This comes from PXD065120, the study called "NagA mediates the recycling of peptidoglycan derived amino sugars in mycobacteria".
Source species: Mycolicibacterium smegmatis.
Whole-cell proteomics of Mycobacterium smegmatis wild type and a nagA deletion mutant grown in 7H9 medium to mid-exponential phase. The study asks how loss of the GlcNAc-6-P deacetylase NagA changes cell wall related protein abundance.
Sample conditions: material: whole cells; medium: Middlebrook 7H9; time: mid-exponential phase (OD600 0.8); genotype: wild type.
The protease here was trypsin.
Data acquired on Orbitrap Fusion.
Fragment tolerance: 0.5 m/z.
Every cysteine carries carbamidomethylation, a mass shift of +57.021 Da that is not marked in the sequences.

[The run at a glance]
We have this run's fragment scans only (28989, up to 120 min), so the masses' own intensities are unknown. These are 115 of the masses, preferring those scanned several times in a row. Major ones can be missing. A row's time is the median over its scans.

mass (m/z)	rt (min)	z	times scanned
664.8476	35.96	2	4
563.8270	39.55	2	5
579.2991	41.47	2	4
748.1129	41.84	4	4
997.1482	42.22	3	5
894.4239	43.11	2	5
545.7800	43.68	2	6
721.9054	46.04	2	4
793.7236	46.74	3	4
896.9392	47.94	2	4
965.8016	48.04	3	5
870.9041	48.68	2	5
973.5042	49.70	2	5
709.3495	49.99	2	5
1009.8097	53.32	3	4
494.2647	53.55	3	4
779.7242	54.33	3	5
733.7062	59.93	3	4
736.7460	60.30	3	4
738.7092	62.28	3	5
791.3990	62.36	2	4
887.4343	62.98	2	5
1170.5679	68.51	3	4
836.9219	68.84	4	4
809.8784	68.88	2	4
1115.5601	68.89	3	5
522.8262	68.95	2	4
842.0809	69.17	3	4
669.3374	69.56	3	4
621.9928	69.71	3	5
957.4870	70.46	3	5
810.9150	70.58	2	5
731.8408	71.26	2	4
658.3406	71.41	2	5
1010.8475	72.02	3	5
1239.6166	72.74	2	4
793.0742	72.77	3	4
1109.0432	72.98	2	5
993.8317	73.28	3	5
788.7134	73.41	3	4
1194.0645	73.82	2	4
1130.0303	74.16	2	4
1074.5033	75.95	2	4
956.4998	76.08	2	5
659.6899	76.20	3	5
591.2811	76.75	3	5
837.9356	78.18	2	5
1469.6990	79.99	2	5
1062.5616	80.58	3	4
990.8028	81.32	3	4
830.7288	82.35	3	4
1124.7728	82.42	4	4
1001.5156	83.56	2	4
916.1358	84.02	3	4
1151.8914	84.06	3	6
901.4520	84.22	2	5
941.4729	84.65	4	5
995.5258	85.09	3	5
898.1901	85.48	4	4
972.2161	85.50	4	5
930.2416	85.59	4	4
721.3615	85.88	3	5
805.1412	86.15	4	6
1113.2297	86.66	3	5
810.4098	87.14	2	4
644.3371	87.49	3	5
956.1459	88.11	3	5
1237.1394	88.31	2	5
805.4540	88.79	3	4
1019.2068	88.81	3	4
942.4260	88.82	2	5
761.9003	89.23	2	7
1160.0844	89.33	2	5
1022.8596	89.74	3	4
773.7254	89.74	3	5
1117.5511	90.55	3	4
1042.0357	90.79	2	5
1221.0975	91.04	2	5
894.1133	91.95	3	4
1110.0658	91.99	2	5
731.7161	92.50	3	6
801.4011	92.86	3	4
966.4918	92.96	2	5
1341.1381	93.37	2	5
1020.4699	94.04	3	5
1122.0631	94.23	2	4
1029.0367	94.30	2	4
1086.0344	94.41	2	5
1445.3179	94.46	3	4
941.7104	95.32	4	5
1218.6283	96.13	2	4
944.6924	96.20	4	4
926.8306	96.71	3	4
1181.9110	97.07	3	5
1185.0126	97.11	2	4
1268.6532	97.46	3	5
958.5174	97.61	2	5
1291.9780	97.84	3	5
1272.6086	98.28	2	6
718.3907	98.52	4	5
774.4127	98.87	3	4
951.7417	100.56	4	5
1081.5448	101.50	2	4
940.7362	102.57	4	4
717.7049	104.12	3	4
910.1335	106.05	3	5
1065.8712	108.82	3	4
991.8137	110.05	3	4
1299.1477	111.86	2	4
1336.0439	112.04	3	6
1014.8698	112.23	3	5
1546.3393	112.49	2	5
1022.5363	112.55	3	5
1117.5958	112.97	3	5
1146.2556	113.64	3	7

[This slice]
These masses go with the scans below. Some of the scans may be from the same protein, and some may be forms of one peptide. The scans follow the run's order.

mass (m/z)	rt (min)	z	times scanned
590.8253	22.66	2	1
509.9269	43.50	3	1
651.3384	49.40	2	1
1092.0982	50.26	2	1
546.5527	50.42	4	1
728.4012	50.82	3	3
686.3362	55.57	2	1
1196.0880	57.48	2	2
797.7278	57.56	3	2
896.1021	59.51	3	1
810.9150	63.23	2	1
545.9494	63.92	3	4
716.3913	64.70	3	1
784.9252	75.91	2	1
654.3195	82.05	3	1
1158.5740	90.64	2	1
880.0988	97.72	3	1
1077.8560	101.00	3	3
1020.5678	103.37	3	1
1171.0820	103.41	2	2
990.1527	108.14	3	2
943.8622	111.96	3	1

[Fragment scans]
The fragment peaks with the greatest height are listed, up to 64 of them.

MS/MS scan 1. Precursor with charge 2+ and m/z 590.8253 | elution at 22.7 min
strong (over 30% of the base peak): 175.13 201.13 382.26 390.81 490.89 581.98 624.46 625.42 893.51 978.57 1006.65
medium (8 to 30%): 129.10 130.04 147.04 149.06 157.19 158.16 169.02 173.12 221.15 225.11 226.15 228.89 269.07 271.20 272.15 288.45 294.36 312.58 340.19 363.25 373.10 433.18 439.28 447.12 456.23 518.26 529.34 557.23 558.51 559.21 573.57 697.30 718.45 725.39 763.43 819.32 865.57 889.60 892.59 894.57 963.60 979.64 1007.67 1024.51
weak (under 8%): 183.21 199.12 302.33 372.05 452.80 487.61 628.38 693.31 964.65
Explained peaks:
y1-H2O	157.19
y1-NH3	158.16
a2	173.12
y1	175.13
b2-H2O	183.21
b2	201.13
y2-NH3	271.20
b3	272.15
y7 2+	390.81
y4-NH3	439.28
y4	456.23
y9 2+	490.89
a5	529.34
b5	557.23
prec-H2O 2+	581.98
y6	624.46
y6 isotope	625.42
b7	725.39
y8-NH3	892.59
b9	893.51
b9 isotope	894.57
y9-NH3	963.60
y9-NH3 isotope	964.65
b10	1006.65
b10 isotope	1007.67
Call: AEAERPAPALR
Confidence: very strong, 99%
Not ruled out: none close
Protein: Protein translocase subunit SecA 1 (secA1, P71533)

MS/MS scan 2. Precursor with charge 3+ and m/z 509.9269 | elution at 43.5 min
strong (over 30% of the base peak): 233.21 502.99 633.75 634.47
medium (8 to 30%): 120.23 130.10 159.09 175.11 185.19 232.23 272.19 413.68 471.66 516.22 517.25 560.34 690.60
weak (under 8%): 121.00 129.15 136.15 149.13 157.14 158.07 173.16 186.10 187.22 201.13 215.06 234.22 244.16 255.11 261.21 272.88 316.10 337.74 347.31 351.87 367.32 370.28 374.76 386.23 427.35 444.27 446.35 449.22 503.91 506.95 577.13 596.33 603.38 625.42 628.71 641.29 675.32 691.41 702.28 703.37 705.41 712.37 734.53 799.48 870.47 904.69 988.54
Explained peaks:
imm W	159.09
y1	175.11
b3-H2O 2+	185.19
b2-NH3	255.11
b2	272.19
y7 2+	413.68
y3	444.27
y11 3+	471.66
y8 2+	506.95
b4	516.22
b5	702.28
b5 isotope	703.37
b6	799.48
b7	870.47
Call: DRDEWPADVIRR
Confidence: very strong, 99%
Not ruled out: none close
Protein: Probable cytosol aminopeptidase (pepA, A0R069)

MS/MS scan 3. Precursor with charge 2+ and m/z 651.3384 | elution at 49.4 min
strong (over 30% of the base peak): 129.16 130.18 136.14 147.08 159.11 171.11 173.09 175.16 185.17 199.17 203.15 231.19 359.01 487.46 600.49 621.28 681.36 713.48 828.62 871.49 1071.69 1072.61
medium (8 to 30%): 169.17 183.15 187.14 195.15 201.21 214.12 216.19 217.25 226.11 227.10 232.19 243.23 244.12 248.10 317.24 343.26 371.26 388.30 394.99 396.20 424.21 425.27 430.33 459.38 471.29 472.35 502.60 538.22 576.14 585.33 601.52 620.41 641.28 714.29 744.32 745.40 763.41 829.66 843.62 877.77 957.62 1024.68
Explained peaks:
y1	175.16
a2	203.15
b2	231.19
a3	317.24
y3-NH3	371.26
y3	388.30
y4	487.46
y5	600.49
y5 isotope	601.52
y6	713.48
y6 isotope	714.29
y7	828.62
y7 isotope	829.66
y8	957.62
y9	1071.69
Call: TENEDILVNVR
Confidence: very strong, 99%
Not ruled out: none close
Protein: 3-hydroxyisobutyryl-CoA hydrolase (echA9, I7GDU3)

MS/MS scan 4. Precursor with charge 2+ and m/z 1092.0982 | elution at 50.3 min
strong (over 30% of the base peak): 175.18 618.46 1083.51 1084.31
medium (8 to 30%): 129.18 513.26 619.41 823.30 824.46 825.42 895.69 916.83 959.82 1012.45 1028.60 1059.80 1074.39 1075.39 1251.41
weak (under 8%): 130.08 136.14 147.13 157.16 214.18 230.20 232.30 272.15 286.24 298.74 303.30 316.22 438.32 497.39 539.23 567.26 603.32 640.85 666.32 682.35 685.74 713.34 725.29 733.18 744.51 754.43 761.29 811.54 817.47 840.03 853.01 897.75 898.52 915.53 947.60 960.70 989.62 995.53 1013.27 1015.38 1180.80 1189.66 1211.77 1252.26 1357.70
Explained peaks:
a1	129.18
y1-H2O	157.16
y1	175.18
b2	214.18
y2-NH3	286.24
y2	303.30
b5	513.26
y5	618.46
y5 isotope	619.41
b7-NH3	666.32
b9	895.69
prec-H2O 2+	1083.51
y11	1189.66
Call: RGVAEAVLVVGVVSNDSNNKR
Confidence: strong, 90%
Not ruled out: none close
Protein: Probable cytosol aminopeptidase (pepA, A0R069)

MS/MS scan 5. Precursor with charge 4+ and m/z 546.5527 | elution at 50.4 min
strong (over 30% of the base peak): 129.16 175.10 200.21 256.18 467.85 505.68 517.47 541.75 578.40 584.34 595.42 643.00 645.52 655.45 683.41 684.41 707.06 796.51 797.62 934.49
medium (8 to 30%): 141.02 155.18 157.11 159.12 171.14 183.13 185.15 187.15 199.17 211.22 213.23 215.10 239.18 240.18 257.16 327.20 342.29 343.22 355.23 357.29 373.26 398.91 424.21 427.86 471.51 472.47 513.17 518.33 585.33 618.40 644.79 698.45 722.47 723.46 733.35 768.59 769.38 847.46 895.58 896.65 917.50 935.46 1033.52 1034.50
The same neutral mass as scan 4, at another charge and at about the same time. Shared peaks include that scan's b9, y1 and y5.
Explained peaks:
a1	129.16
y1-H2O or b3 2+	157.11
y1	175.10
b7 2+	342.29
b8 2+	398.91
y8 2+	467.85
y9 2+ or b11-H2O 2+	517.47
b6	584.34
b6 isotope	585.33
y11 2+	595.42
y5	618.40
y12 2+	644.79
b7	683.41
b7 isotope	684.41
y6	733.35
b8	796.51
y7	847.46
b9	895.58
b9 isotope	896.65
y8	934.49
y8 isotope	935.46
y9	1033.52
y9 isotope	1034.50
Call: RGVAEAVLVVGVVSNDSNNKR
Confidence: very strong, 99%
Not ruled out: none close
Protein: Probable cytosol aminopeptidase (pepA, A0R069)

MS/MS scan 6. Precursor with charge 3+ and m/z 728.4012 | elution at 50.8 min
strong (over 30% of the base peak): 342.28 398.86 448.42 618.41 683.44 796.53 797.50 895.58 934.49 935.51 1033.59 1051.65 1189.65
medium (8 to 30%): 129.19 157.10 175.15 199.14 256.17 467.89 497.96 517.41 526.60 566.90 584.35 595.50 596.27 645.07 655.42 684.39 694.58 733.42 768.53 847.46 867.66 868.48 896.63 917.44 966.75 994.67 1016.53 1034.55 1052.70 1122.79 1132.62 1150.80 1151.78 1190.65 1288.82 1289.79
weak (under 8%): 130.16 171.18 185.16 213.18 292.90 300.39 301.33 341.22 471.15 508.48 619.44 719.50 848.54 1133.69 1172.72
Same neutral mass as scan 4, at another charge. Recurring here: that scan's b9, y1, y5 and y11.
Explained peaks:
a1	129.19
b3 2+ or y1-H2O	157.10
y1	175.15
b6 2+	292.90
b7 2+	342.28
b8 2+	398.86
b9 2+	448.42
y8 2+	467.89
b10 2+	497.96
b11-H2O 2+ or y9 2+	517.41
b11 2+	526.60
y10 2+ or b12-H2O 2+	566.90
b6	584.35
y11 2+	595.50
y5	618.41
y5 isotope	619.44
y12 2+	645.07
a7	655.42
b7	683.44
b7 isotope	684.39
y13 2+	694.58
y6	733.42
a8	768.53
b8	796.53
b8 isotope	797.50
y7	847.46
y7 isotope	848.54
b9	895.58
b9 isotope	896.63
y8-NH3	917.44
y8	934.49
y8 isotope	935.51
b10	994.67
y9-NH3	1016.53
y9	1033.59
y9 isotope	1034.55
b11	1051.65
b11 isotope	1052.70
y10	1132.62
b12	1150.80
b12 isotope	1151.78
y11	1189.65
y11 isotope	1190.65
y12	1288.82
y12 isotope	1289.79
Call: RGVAEAVLVVGVVSNDSNNKR
Confidence: very strong, 99%
Not ruled out: none close
Protein: Probable cytosol aminopeptidase (pepA, A0R069)

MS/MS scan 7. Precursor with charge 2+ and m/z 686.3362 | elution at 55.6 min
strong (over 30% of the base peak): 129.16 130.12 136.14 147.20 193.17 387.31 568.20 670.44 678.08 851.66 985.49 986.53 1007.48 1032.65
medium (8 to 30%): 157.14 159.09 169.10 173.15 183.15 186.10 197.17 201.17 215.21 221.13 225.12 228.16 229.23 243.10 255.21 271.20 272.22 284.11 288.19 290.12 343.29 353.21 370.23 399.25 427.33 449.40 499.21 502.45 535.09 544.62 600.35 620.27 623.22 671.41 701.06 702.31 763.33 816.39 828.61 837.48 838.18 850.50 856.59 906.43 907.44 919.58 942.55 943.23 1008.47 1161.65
Explained peaks:
y1-H2O	157.14
imm W	159.09
b2-NH3	255.21
b2	272.22
y2	288.19
b3-NH3	370.23
y3	387.31
b4-NH3	499.21
y4	502.45
y6	670.44
y7	856.59
y8 or b8	985.49
Call: DRDEWPADVIR
Confidence: very strong, 99%
Not ruled out: none close
Protein: Probable cytosol aminopeptidase (pepA, A0R069)

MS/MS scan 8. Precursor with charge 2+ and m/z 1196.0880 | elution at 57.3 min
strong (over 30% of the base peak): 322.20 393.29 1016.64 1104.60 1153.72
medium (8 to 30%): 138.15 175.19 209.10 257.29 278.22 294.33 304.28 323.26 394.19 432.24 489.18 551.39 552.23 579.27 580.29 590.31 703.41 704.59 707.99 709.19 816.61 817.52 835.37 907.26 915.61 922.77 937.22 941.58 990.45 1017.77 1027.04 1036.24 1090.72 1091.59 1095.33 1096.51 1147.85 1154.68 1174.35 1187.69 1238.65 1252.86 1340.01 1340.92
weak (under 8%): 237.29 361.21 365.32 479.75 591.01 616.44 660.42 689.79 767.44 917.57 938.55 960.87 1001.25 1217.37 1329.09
Explained peaks:
y1	175.19
a3	294.33
b3-H2O or y2	304.28
b3	322.20
y3	361.21
a4	365.32
b4	393.29
b4 isotope	394.19
y4	432.24
y5	489.18
a5	551.39
b5	579.27
y6	590.31
y7	703.41
y7 isotope	704.59
y8	816.61
y8 isotope	817.52
y17 2+	907.26
y9	915.61
y10	1016.64
y10 isotope	1017.77
y11	1153.72
y11 isotope	1154.68
b11	1238.65
y12	1252.86
Call: ALHAWENDDSVHTVLLTGAGER
Confidence: very strong, 99%
Not ruled out: none close
Protein: 3-hydroxyisobutyryl-CoA hydrolase (echA9, I7GDU3)

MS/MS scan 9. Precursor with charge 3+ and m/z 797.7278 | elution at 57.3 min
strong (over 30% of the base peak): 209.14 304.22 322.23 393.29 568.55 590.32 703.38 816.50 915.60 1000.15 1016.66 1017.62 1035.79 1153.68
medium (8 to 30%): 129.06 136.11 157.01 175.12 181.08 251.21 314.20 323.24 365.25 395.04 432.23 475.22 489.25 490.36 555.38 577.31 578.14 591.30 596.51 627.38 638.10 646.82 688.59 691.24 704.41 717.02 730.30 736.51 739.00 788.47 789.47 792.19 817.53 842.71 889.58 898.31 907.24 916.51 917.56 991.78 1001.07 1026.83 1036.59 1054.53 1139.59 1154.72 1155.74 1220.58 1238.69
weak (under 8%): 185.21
Same neutral mass as scan 8, at another charge and at about the same time. The peaks in common include scan 8's y5, y6, y7, y8, y9, y10, y11 and y17 2+.
Explained peaks:
y1	175.12
b2	185.21
y2	304.22
b3	322.23
a4	365.25
b4	393.29
y4	432.23
y5	489.25
y11-H2O 2+	568.55
y11 2+	577.31
y6	590.32
y6 isotope	591.30
b12 2+	688.59
y7	703.38
y7 isotope	704.41
y20 3+	736.51
b13 2+	739.00
b14 2+	788.47
y8	816.50
y8 isotope	817.53
y16 2+	842.71
y17 2+	907.24
y9	915.60
y9 isotope	916.51
y18 2+	1000.15
y10	1016.66
y10 isotope	1017.62
y19 2+	1035.79
b10	1139.59
y11	1153.68
y11 isotope	1154.72
b11-H2O	1220.58
b11	1238.69
Call: ALHAWENDDSVHTVLLTGAGER
Confidence: very strong, 99%
Not ruled out: none close
Protein: 3-hydroxyisobutyryl-CoA hydrolase (echA9, I7GDU3)

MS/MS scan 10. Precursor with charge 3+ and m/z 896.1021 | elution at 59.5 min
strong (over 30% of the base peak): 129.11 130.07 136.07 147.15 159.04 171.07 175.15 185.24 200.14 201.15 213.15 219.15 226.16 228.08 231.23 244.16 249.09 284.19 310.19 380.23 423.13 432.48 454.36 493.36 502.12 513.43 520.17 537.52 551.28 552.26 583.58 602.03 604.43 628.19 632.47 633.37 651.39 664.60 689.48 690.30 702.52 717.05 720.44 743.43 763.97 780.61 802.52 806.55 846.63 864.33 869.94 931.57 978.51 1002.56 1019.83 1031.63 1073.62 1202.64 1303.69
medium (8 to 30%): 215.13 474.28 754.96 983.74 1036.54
Explained peaks:
y1-H2O	129.11
imm Y	136.07
y1	147.15
y2	310.19
b9 2+	513.43
y4	552.26
b12 2+	628.19
y5	689.48
y12 2+	717.05
b6	720.44
y6	802.52
y7	931.57
y18 2+	983.74
y8	1002.56
y9	1073.62
y10	1202.64
y11	1303.69
Call: LYDKLSGM(ox)TGTAETEAAELHEIYK
Confidence: very strong, 99%
Not ruled out: none close
Protein: Protein translocase subunit SecA 1 (secA1, P71533)

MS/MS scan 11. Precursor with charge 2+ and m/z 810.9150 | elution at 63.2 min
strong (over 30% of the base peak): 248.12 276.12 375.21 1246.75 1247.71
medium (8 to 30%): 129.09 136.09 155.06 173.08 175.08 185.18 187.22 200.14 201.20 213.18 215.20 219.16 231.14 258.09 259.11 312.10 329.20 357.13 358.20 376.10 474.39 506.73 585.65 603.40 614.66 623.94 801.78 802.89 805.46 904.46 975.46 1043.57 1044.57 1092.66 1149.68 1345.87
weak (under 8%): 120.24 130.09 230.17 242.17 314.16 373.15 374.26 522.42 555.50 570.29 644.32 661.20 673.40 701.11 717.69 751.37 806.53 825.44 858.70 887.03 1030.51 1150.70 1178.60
Explained peaks:
imm F	120.24
y1	175.08
a2	248.12
b2-H2O	258.09
b2	276.12
b3-H2O or y3-H2O	357.13
b3-NH3	358.20
y3 or b3	375.21
y4	474.39
y5	603.40
y12 2+	623.94
y13 2+	673.40
prec-H2O 2+	801.78
y7	805.46
y7 isotope	806.53
y8	904.46
y10	1092.66
y11	1149.68
y11 isotope	1150.70
y12	1246.75
y12 isotope	1247.71
y13	1345.87
Call: QFVPGSTVSDEVLSR
Confidence: very strong, 99%
Not ruled out: none close
Protein: Cob(II)yrinic acid a,c-diamide reductase (bluB, I7GFC4)

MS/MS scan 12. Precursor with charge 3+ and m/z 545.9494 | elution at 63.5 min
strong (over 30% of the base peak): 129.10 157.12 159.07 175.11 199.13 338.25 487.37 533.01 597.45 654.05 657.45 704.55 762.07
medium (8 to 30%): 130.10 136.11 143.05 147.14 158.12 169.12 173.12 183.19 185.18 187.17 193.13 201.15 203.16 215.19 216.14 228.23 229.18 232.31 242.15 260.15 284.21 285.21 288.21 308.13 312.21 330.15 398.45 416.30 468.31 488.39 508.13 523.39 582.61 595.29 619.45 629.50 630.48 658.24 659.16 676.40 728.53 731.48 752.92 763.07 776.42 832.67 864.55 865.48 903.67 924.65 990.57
Explained peaks:
imm Y	136.11
y1-H2O	157.12
y1	175.11
a2	201.15
b2	229.18
b3-H2O	312.21
b3	330.15
y2	338.25
y7 2+	468.31
y8 2+	533.01
y4	595.29
y9 2+	597.45
y10 2+	654.05
y11 2+	704.55
b12 2+	731.48
y12 2+	762.07
y6	864.55
Call: LDTLEEALRQEYR
Confidence: very strong, 99%
Not ruled out: none close
Protein: 3-hydroxyisobutyryl-CoA hydrolase (echA9, I7GDU3)

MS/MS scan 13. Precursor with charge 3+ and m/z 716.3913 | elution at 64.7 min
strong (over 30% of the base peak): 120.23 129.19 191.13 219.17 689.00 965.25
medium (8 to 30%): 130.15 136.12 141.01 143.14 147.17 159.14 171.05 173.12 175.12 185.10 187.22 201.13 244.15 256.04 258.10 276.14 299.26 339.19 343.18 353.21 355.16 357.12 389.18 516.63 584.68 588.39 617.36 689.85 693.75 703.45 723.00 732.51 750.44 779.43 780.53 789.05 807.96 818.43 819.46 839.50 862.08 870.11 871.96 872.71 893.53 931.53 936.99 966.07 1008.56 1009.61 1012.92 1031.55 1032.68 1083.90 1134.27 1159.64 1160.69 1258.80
Explained peaks:
imm F	120.23
y1-H2O	129.19
y1	147.17
a2	191.13
b2-H2O	201.13
b2	219.17
b3-H2O or y2-H2O	258.10
y2 or b3	276.14
y3	389.18
y5	588.39
y6	703.45
b14 2+	723.00
y13 2+	750.44
y14 2+	779.43
y7	818.43
y16 2+	871.96
y8	931.53
y17 2+ or b18 2+	936.99
y18 2+	965.25
y10	1159.64
y10 isotope	1160.69
y11	1258.80
Call: AFGESVGLKVEVLDDKALEK
Confidence: very strong, 99%
Not ruled out: none close
Protein: Probable cytosol aminopeptidase (pepA, A0R069)

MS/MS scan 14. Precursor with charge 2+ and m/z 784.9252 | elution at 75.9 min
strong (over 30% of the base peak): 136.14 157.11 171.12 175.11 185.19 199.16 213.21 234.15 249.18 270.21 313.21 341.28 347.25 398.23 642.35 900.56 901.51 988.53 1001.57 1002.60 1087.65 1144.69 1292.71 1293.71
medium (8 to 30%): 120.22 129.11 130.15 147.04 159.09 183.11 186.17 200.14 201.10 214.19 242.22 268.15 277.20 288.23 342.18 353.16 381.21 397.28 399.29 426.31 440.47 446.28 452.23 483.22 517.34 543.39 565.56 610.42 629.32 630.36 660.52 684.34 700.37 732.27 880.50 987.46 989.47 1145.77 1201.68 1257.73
Explained peaks:
imm F	120.22
y1-H2O	157.11
y1	175.11
a2	249.18
b2	277.20
y6	642.35
y9	900.56
y10	1001.57
y10 isotope	1002.60
y13	1292.71
y13 isotope	1293.71
Call: YLSGFTGSNAALLVR
Confidence: strong, 90%
Not ruled out: none close
Protein: Cytoplasmic peptidase PepQ (pepQ, I7FL25)

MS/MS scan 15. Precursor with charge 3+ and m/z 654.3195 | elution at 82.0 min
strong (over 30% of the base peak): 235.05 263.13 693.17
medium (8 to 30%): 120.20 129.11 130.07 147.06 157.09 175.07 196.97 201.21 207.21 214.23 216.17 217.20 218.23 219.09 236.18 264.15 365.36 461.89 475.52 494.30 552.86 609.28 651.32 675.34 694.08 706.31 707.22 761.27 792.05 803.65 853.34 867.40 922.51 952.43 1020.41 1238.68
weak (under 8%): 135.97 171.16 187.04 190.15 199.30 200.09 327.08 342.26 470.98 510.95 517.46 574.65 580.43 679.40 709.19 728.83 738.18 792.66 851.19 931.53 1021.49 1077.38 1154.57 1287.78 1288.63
Explained peaks:
imm F	120.20
y1-H2O	129.11
y1-NH3	130.07
y1	147.06
a2	235.05
b2	263.13
y4	494.30
y5	609.28
y12 2+	693.17
y6	706.31
y6 isotope	707.22
y7	853.34
y11	1287.78
Call: DFVNTPPSHLFPDEFAK
Confidence: very strong, 99%
Not ruled out: none close
Protein: Probable cytosol aminopeptidase (pepA, A0R069)

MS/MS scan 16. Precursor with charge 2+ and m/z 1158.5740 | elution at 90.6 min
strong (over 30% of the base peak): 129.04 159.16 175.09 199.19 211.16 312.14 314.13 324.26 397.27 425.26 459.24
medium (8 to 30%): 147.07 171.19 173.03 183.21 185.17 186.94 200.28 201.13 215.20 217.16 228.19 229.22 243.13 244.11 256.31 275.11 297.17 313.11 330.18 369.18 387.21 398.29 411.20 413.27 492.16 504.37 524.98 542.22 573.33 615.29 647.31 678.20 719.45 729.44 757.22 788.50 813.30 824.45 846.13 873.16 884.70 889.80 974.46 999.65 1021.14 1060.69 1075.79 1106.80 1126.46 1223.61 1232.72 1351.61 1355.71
Explained peaks:
imm W	159.16
a2	171.19
y1	175.09
b2	199.19
y2-H2O	228.19
b3	312.14
a4	397.27
b4	425.26
y6	813.30
y9	1223.61
y11	1351.61
Call: TPLIISGPADGASHWYQEFAR
Confidence: very strong, 99%
Not ruled out: none close
Protein: Protein translocase subunit SecA 1 (secA1, P71533)

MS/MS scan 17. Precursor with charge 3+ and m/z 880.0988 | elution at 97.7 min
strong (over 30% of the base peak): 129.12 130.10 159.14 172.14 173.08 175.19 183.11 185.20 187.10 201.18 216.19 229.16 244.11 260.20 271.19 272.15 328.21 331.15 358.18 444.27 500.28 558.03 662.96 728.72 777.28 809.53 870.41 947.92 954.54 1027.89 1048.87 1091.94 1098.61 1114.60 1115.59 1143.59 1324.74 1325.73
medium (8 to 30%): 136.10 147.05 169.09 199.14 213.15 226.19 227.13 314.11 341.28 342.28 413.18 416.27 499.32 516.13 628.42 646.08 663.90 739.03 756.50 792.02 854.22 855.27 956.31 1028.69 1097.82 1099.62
Explained peaks:
y1-H2O	129.12
y1	147.05
imm W	159.14
a2	173.08
b2	201.18
y2	260.20
a4	416.27
b4	444.27
y9 2+	558.03
y5-H2O	628.42
y11 2+	662.96
y12 2+	728.72
y13 2+	777.28
y14 2+	870.41
y18 2+	1048.87
y19 2+ or y9-NH3	1097.82
y9	1114.60
y9 isotope	1115.59
y11	1324.74
Call: LSQDVGENGWPMPLPEELRDDLK
Confidence: very strong, 99%
Not ruled out: none close
Protein: Probable cytosol aminopeptidase (pepA, A0R069)

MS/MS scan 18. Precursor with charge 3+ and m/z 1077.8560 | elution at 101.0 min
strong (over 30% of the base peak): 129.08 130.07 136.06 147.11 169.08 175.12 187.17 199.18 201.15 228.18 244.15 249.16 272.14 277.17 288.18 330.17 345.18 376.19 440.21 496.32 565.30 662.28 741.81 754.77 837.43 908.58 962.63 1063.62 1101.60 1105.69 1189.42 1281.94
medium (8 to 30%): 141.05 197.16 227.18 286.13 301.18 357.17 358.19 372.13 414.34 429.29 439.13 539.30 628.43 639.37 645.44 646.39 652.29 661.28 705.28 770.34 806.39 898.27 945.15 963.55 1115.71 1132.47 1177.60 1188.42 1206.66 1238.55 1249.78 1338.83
Explained peaks:
y1-H2O	129.08
imm Y	136.06
y1	147.11
y2-NH3	227.18
y2	244.15
a2	249.16
b2	277.17
y3	345.18
b3	376.19
b4-H2O	429.29
y5	565.30
b13 2+	741.81
y9	962.63
y9 isotope	963.55
y10	1063.62
y11	1177.60
Call: EFVAEGVQWAHIDVAAPAYNTGGPWGYTPK
Confidence: strong, 90%
Not ruled out: none close
Protein: Probable cytosol aminopeptidase (pepA, A0R069)

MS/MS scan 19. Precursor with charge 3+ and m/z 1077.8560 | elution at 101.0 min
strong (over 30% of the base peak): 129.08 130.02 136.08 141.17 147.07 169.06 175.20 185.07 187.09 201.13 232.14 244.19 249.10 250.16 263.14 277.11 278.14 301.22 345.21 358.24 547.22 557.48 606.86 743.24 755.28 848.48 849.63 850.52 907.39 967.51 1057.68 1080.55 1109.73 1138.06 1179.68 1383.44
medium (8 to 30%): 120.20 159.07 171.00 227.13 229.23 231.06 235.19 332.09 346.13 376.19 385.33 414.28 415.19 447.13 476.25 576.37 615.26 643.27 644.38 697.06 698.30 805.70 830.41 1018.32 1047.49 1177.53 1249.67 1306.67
The same precursor as scan 18 and at about the same time. The peaks in common include that scan's b2, b3, y1, y2, y3 and y11.
Explained peaks:
imm F	120.20
y1-H2O	129.08
imm Y	136.08
y1	147.07
imm W	159.07
y2-NH3	227.13
y2	244.19
a2	249.10
b2	277.11
y3	345.21
b3	376.19
b4	447.13
b5	576.37
b6-H2O	615.26
y7-H2O	830.41
y7	848.48
y11	1177.53
Call: EFVAEGVQWAHIDVAAPAYNTGGPWGYTPK
Confidence: strong, 90%
Not ruled out: none close
Protein: Probable cytosol aminopeptidase (pepA, A0R069)

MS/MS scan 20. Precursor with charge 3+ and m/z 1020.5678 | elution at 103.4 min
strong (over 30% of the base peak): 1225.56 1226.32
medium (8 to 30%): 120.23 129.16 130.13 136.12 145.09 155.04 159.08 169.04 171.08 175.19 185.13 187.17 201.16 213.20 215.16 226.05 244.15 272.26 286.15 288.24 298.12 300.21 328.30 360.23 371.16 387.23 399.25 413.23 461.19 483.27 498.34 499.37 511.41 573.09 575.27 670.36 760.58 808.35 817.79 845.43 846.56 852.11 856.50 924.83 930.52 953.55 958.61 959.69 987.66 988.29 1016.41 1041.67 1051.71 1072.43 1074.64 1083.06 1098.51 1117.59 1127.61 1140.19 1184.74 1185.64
Compared with scan 7, this peptide measures about 1688.02 Da heavier. Recurring here: scan 7's y2, y3, y6 and y7.
Explained peaks:
imm W	159.08
y1	175.19
b2	213.20
y2	288.24
y3	387.23
a4	399.25
b5	498.34
y6	670.36
y7	856.50
y23 2+	1225.56
Call: LVVDALPVGSVLAVGLGKDRDEWPADVIR
Confidence: strong, 90%
Not ruled out: none close
Protein: Probable cytosol aminopeptidase (pepA, A0R069)

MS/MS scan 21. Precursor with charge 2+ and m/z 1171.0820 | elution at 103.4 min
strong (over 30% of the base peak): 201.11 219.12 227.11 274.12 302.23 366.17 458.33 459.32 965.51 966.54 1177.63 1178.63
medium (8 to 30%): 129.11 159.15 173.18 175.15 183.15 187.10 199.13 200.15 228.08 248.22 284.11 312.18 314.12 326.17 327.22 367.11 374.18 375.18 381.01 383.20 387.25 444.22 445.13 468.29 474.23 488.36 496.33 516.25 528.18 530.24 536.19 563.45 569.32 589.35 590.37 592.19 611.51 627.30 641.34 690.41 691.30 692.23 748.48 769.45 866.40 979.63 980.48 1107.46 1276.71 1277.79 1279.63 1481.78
Explained peaks:
y1	175.15
b2-H2O	201.11
b2	219.12
b3	366.17
b3 isotope	367.11
y3	375.18
b4-H2O	445.13
y4	488.36
y11 2+	589.35
b5	592.19
b6	691.30
y8	866.40
y9	965.51
y9 isotope	966.54
y11	1177.63
y11 isotope	1178.63
y12	1276.71
y12 isotope	1277.79
Call: M(ox)AM(ox)PEVGIGFVPDVGGTYLLSR
Confidence: very strong, 99%
Not ruled out: none close
Protein: 3-hydroxyisobutyryl-CoA hydrolase (echA9, I7GDU3)

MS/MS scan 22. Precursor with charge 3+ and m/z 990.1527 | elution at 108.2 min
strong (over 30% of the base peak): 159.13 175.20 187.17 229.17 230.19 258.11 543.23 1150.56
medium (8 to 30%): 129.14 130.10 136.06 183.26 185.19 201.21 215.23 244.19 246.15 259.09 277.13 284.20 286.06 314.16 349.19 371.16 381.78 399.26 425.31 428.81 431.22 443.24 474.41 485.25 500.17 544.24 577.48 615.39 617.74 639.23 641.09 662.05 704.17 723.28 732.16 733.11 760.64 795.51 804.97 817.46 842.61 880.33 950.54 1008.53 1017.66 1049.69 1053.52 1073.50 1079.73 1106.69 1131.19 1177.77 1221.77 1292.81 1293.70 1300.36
Explained peaks:
imm Y	136.06
imm W	159.13
y1	175.20
y2-NH3	229.17
a2	230.19
y2	246.15
b2	258.11
b3	371.16
y5	543.23
y5 isotope	544.24
b5	615.39
y7	795.51
y15 2+	817.46
y10	1150.56
y23 2+	1177.77
y11	1221.77
y12	1292.81
Call: AWIDESYAGATVADILAALQNHDAPEAR
Confidence: strong, 90%
Not ruled out: none close
Protein: 3-hydroxyisobutyryl-CoA hydrolase (echA9, I7GDU3)

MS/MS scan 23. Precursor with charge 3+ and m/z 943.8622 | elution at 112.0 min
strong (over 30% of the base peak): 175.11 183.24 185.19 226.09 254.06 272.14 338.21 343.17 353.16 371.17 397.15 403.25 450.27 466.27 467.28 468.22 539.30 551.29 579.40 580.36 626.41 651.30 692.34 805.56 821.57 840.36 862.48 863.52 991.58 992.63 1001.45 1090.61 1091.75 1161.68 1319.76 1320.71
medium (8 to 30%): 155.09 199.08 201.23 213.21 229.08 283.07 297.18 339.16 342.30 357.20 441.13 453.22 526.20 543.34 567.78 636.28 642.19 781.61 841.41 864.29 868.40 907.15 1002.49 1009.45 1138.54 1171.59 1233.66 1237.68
Explained peaks:
y1	175.11
b3	272.14
y2	338.21
b4	371.17
y7 2+	403.25
y4	466.27
y5	579.40
y6	692.34
y7	805.56
y8	862.48
y8 isotope	863.52
y9	991.58
y9 isotope	992.63
y10	1090.61
y10 isotope	1091.75
y11	1161.68
b27-H2O 2+	1237.68
y13	1319.76
Call: VATVITTLSASGPQALSAAVEGLILGAYR
Confidence: strong, 90%
Not ruled out: none close
Protein: Probable cytosol aminopeptidase (pepA, A0R069)

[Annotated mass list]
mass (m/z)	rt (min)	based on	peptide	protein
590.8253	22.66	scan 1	AEAERPAPALR	secA1
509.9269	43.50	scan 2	DRDEWPADVIRR	pepA
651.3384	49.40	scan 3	TENEDILVNVR	echA9
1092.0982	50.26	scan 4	RGVAEAVLVVGVVSNDSNNKR	pepA
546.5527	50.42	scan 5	RGVAEAVLVVGVVSNDSNNKR	pepA
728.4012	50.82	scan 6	RGVAEAVLVVGVVSNDSNNKR	pepA
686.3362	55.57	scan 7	DRDEWPADVIR	pepA
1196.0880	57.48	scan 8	ALHAWENDDSVHTVLLTGAGER	echA9
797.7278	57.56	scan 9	ALHAWENDDSVHTVLLTGAGER	echA9
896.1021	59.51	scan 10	LYDKLSGM(ox)TGTAETEAAELHEIYK	secA1
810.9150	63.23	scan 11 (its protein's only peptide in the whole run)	QFVPGSTVSDEVLSR	bluB (rests on one peptide)
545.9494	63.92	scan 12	LDTLEEALRQEYR	echA9
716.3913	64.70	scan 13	AFGESVGLKVEVLDDKALEK	pepA
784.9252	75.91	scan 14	YLSGFTGSNAALLVR	pepQ
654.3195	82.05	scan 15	DFVNTPPSHLFPDEFAK	pepA
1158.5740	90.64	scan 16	TPLIISGPADGASHWYQEFAR	secA1
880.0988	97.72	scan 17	LSQDVGENGWPMPLPEELRDDLK	pepA
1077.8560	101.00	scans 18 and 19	EFVAEGVQWAHIDVAAPAYNTGGPWGYTPK	pepA
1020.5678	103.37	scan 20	LVVDALPVGSVLAVGLGKDRDEWPADVIR	pepA
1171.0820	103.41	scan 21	M(ox)AM(ox)PEVGIGFVPDVGGTYLLSR	echA9
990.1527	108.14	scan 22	AWIDESYAGATVADILAALQNHDAPEAR	echA9
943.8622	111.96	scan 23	VATVITTLSASGPQALSAAVEGLILGAYR	pepA

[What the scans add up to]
- Scans 1, 10 and 16: 3 peptides of Protein translocase subunit SecA 1 (secA1, P71533). These scans cover residues 217-237, 361-384 and 879-889 of its 953 residues.
- Scans 2, 4, 5, 6, 7, 13, 15, 17, 18, 19, 20 and 23: 9 peptides of Probable cytosol aminopeptidase (pepA, A0R069). These scans cover residues 23-43, 86-115, 128-156, 205-221, 225-244, 421-443 and 469-498 of its 519 residues.
- Scans 3, 8, 9, 12, 21 and 22: 5 peptides of 3-hydroxyisobutyryl-CoA hydrolase (echA9, I7GDU3). These scans cover residues 2-12, 40-61, 134-155, 224-251 and 278-290 of its 348 residues.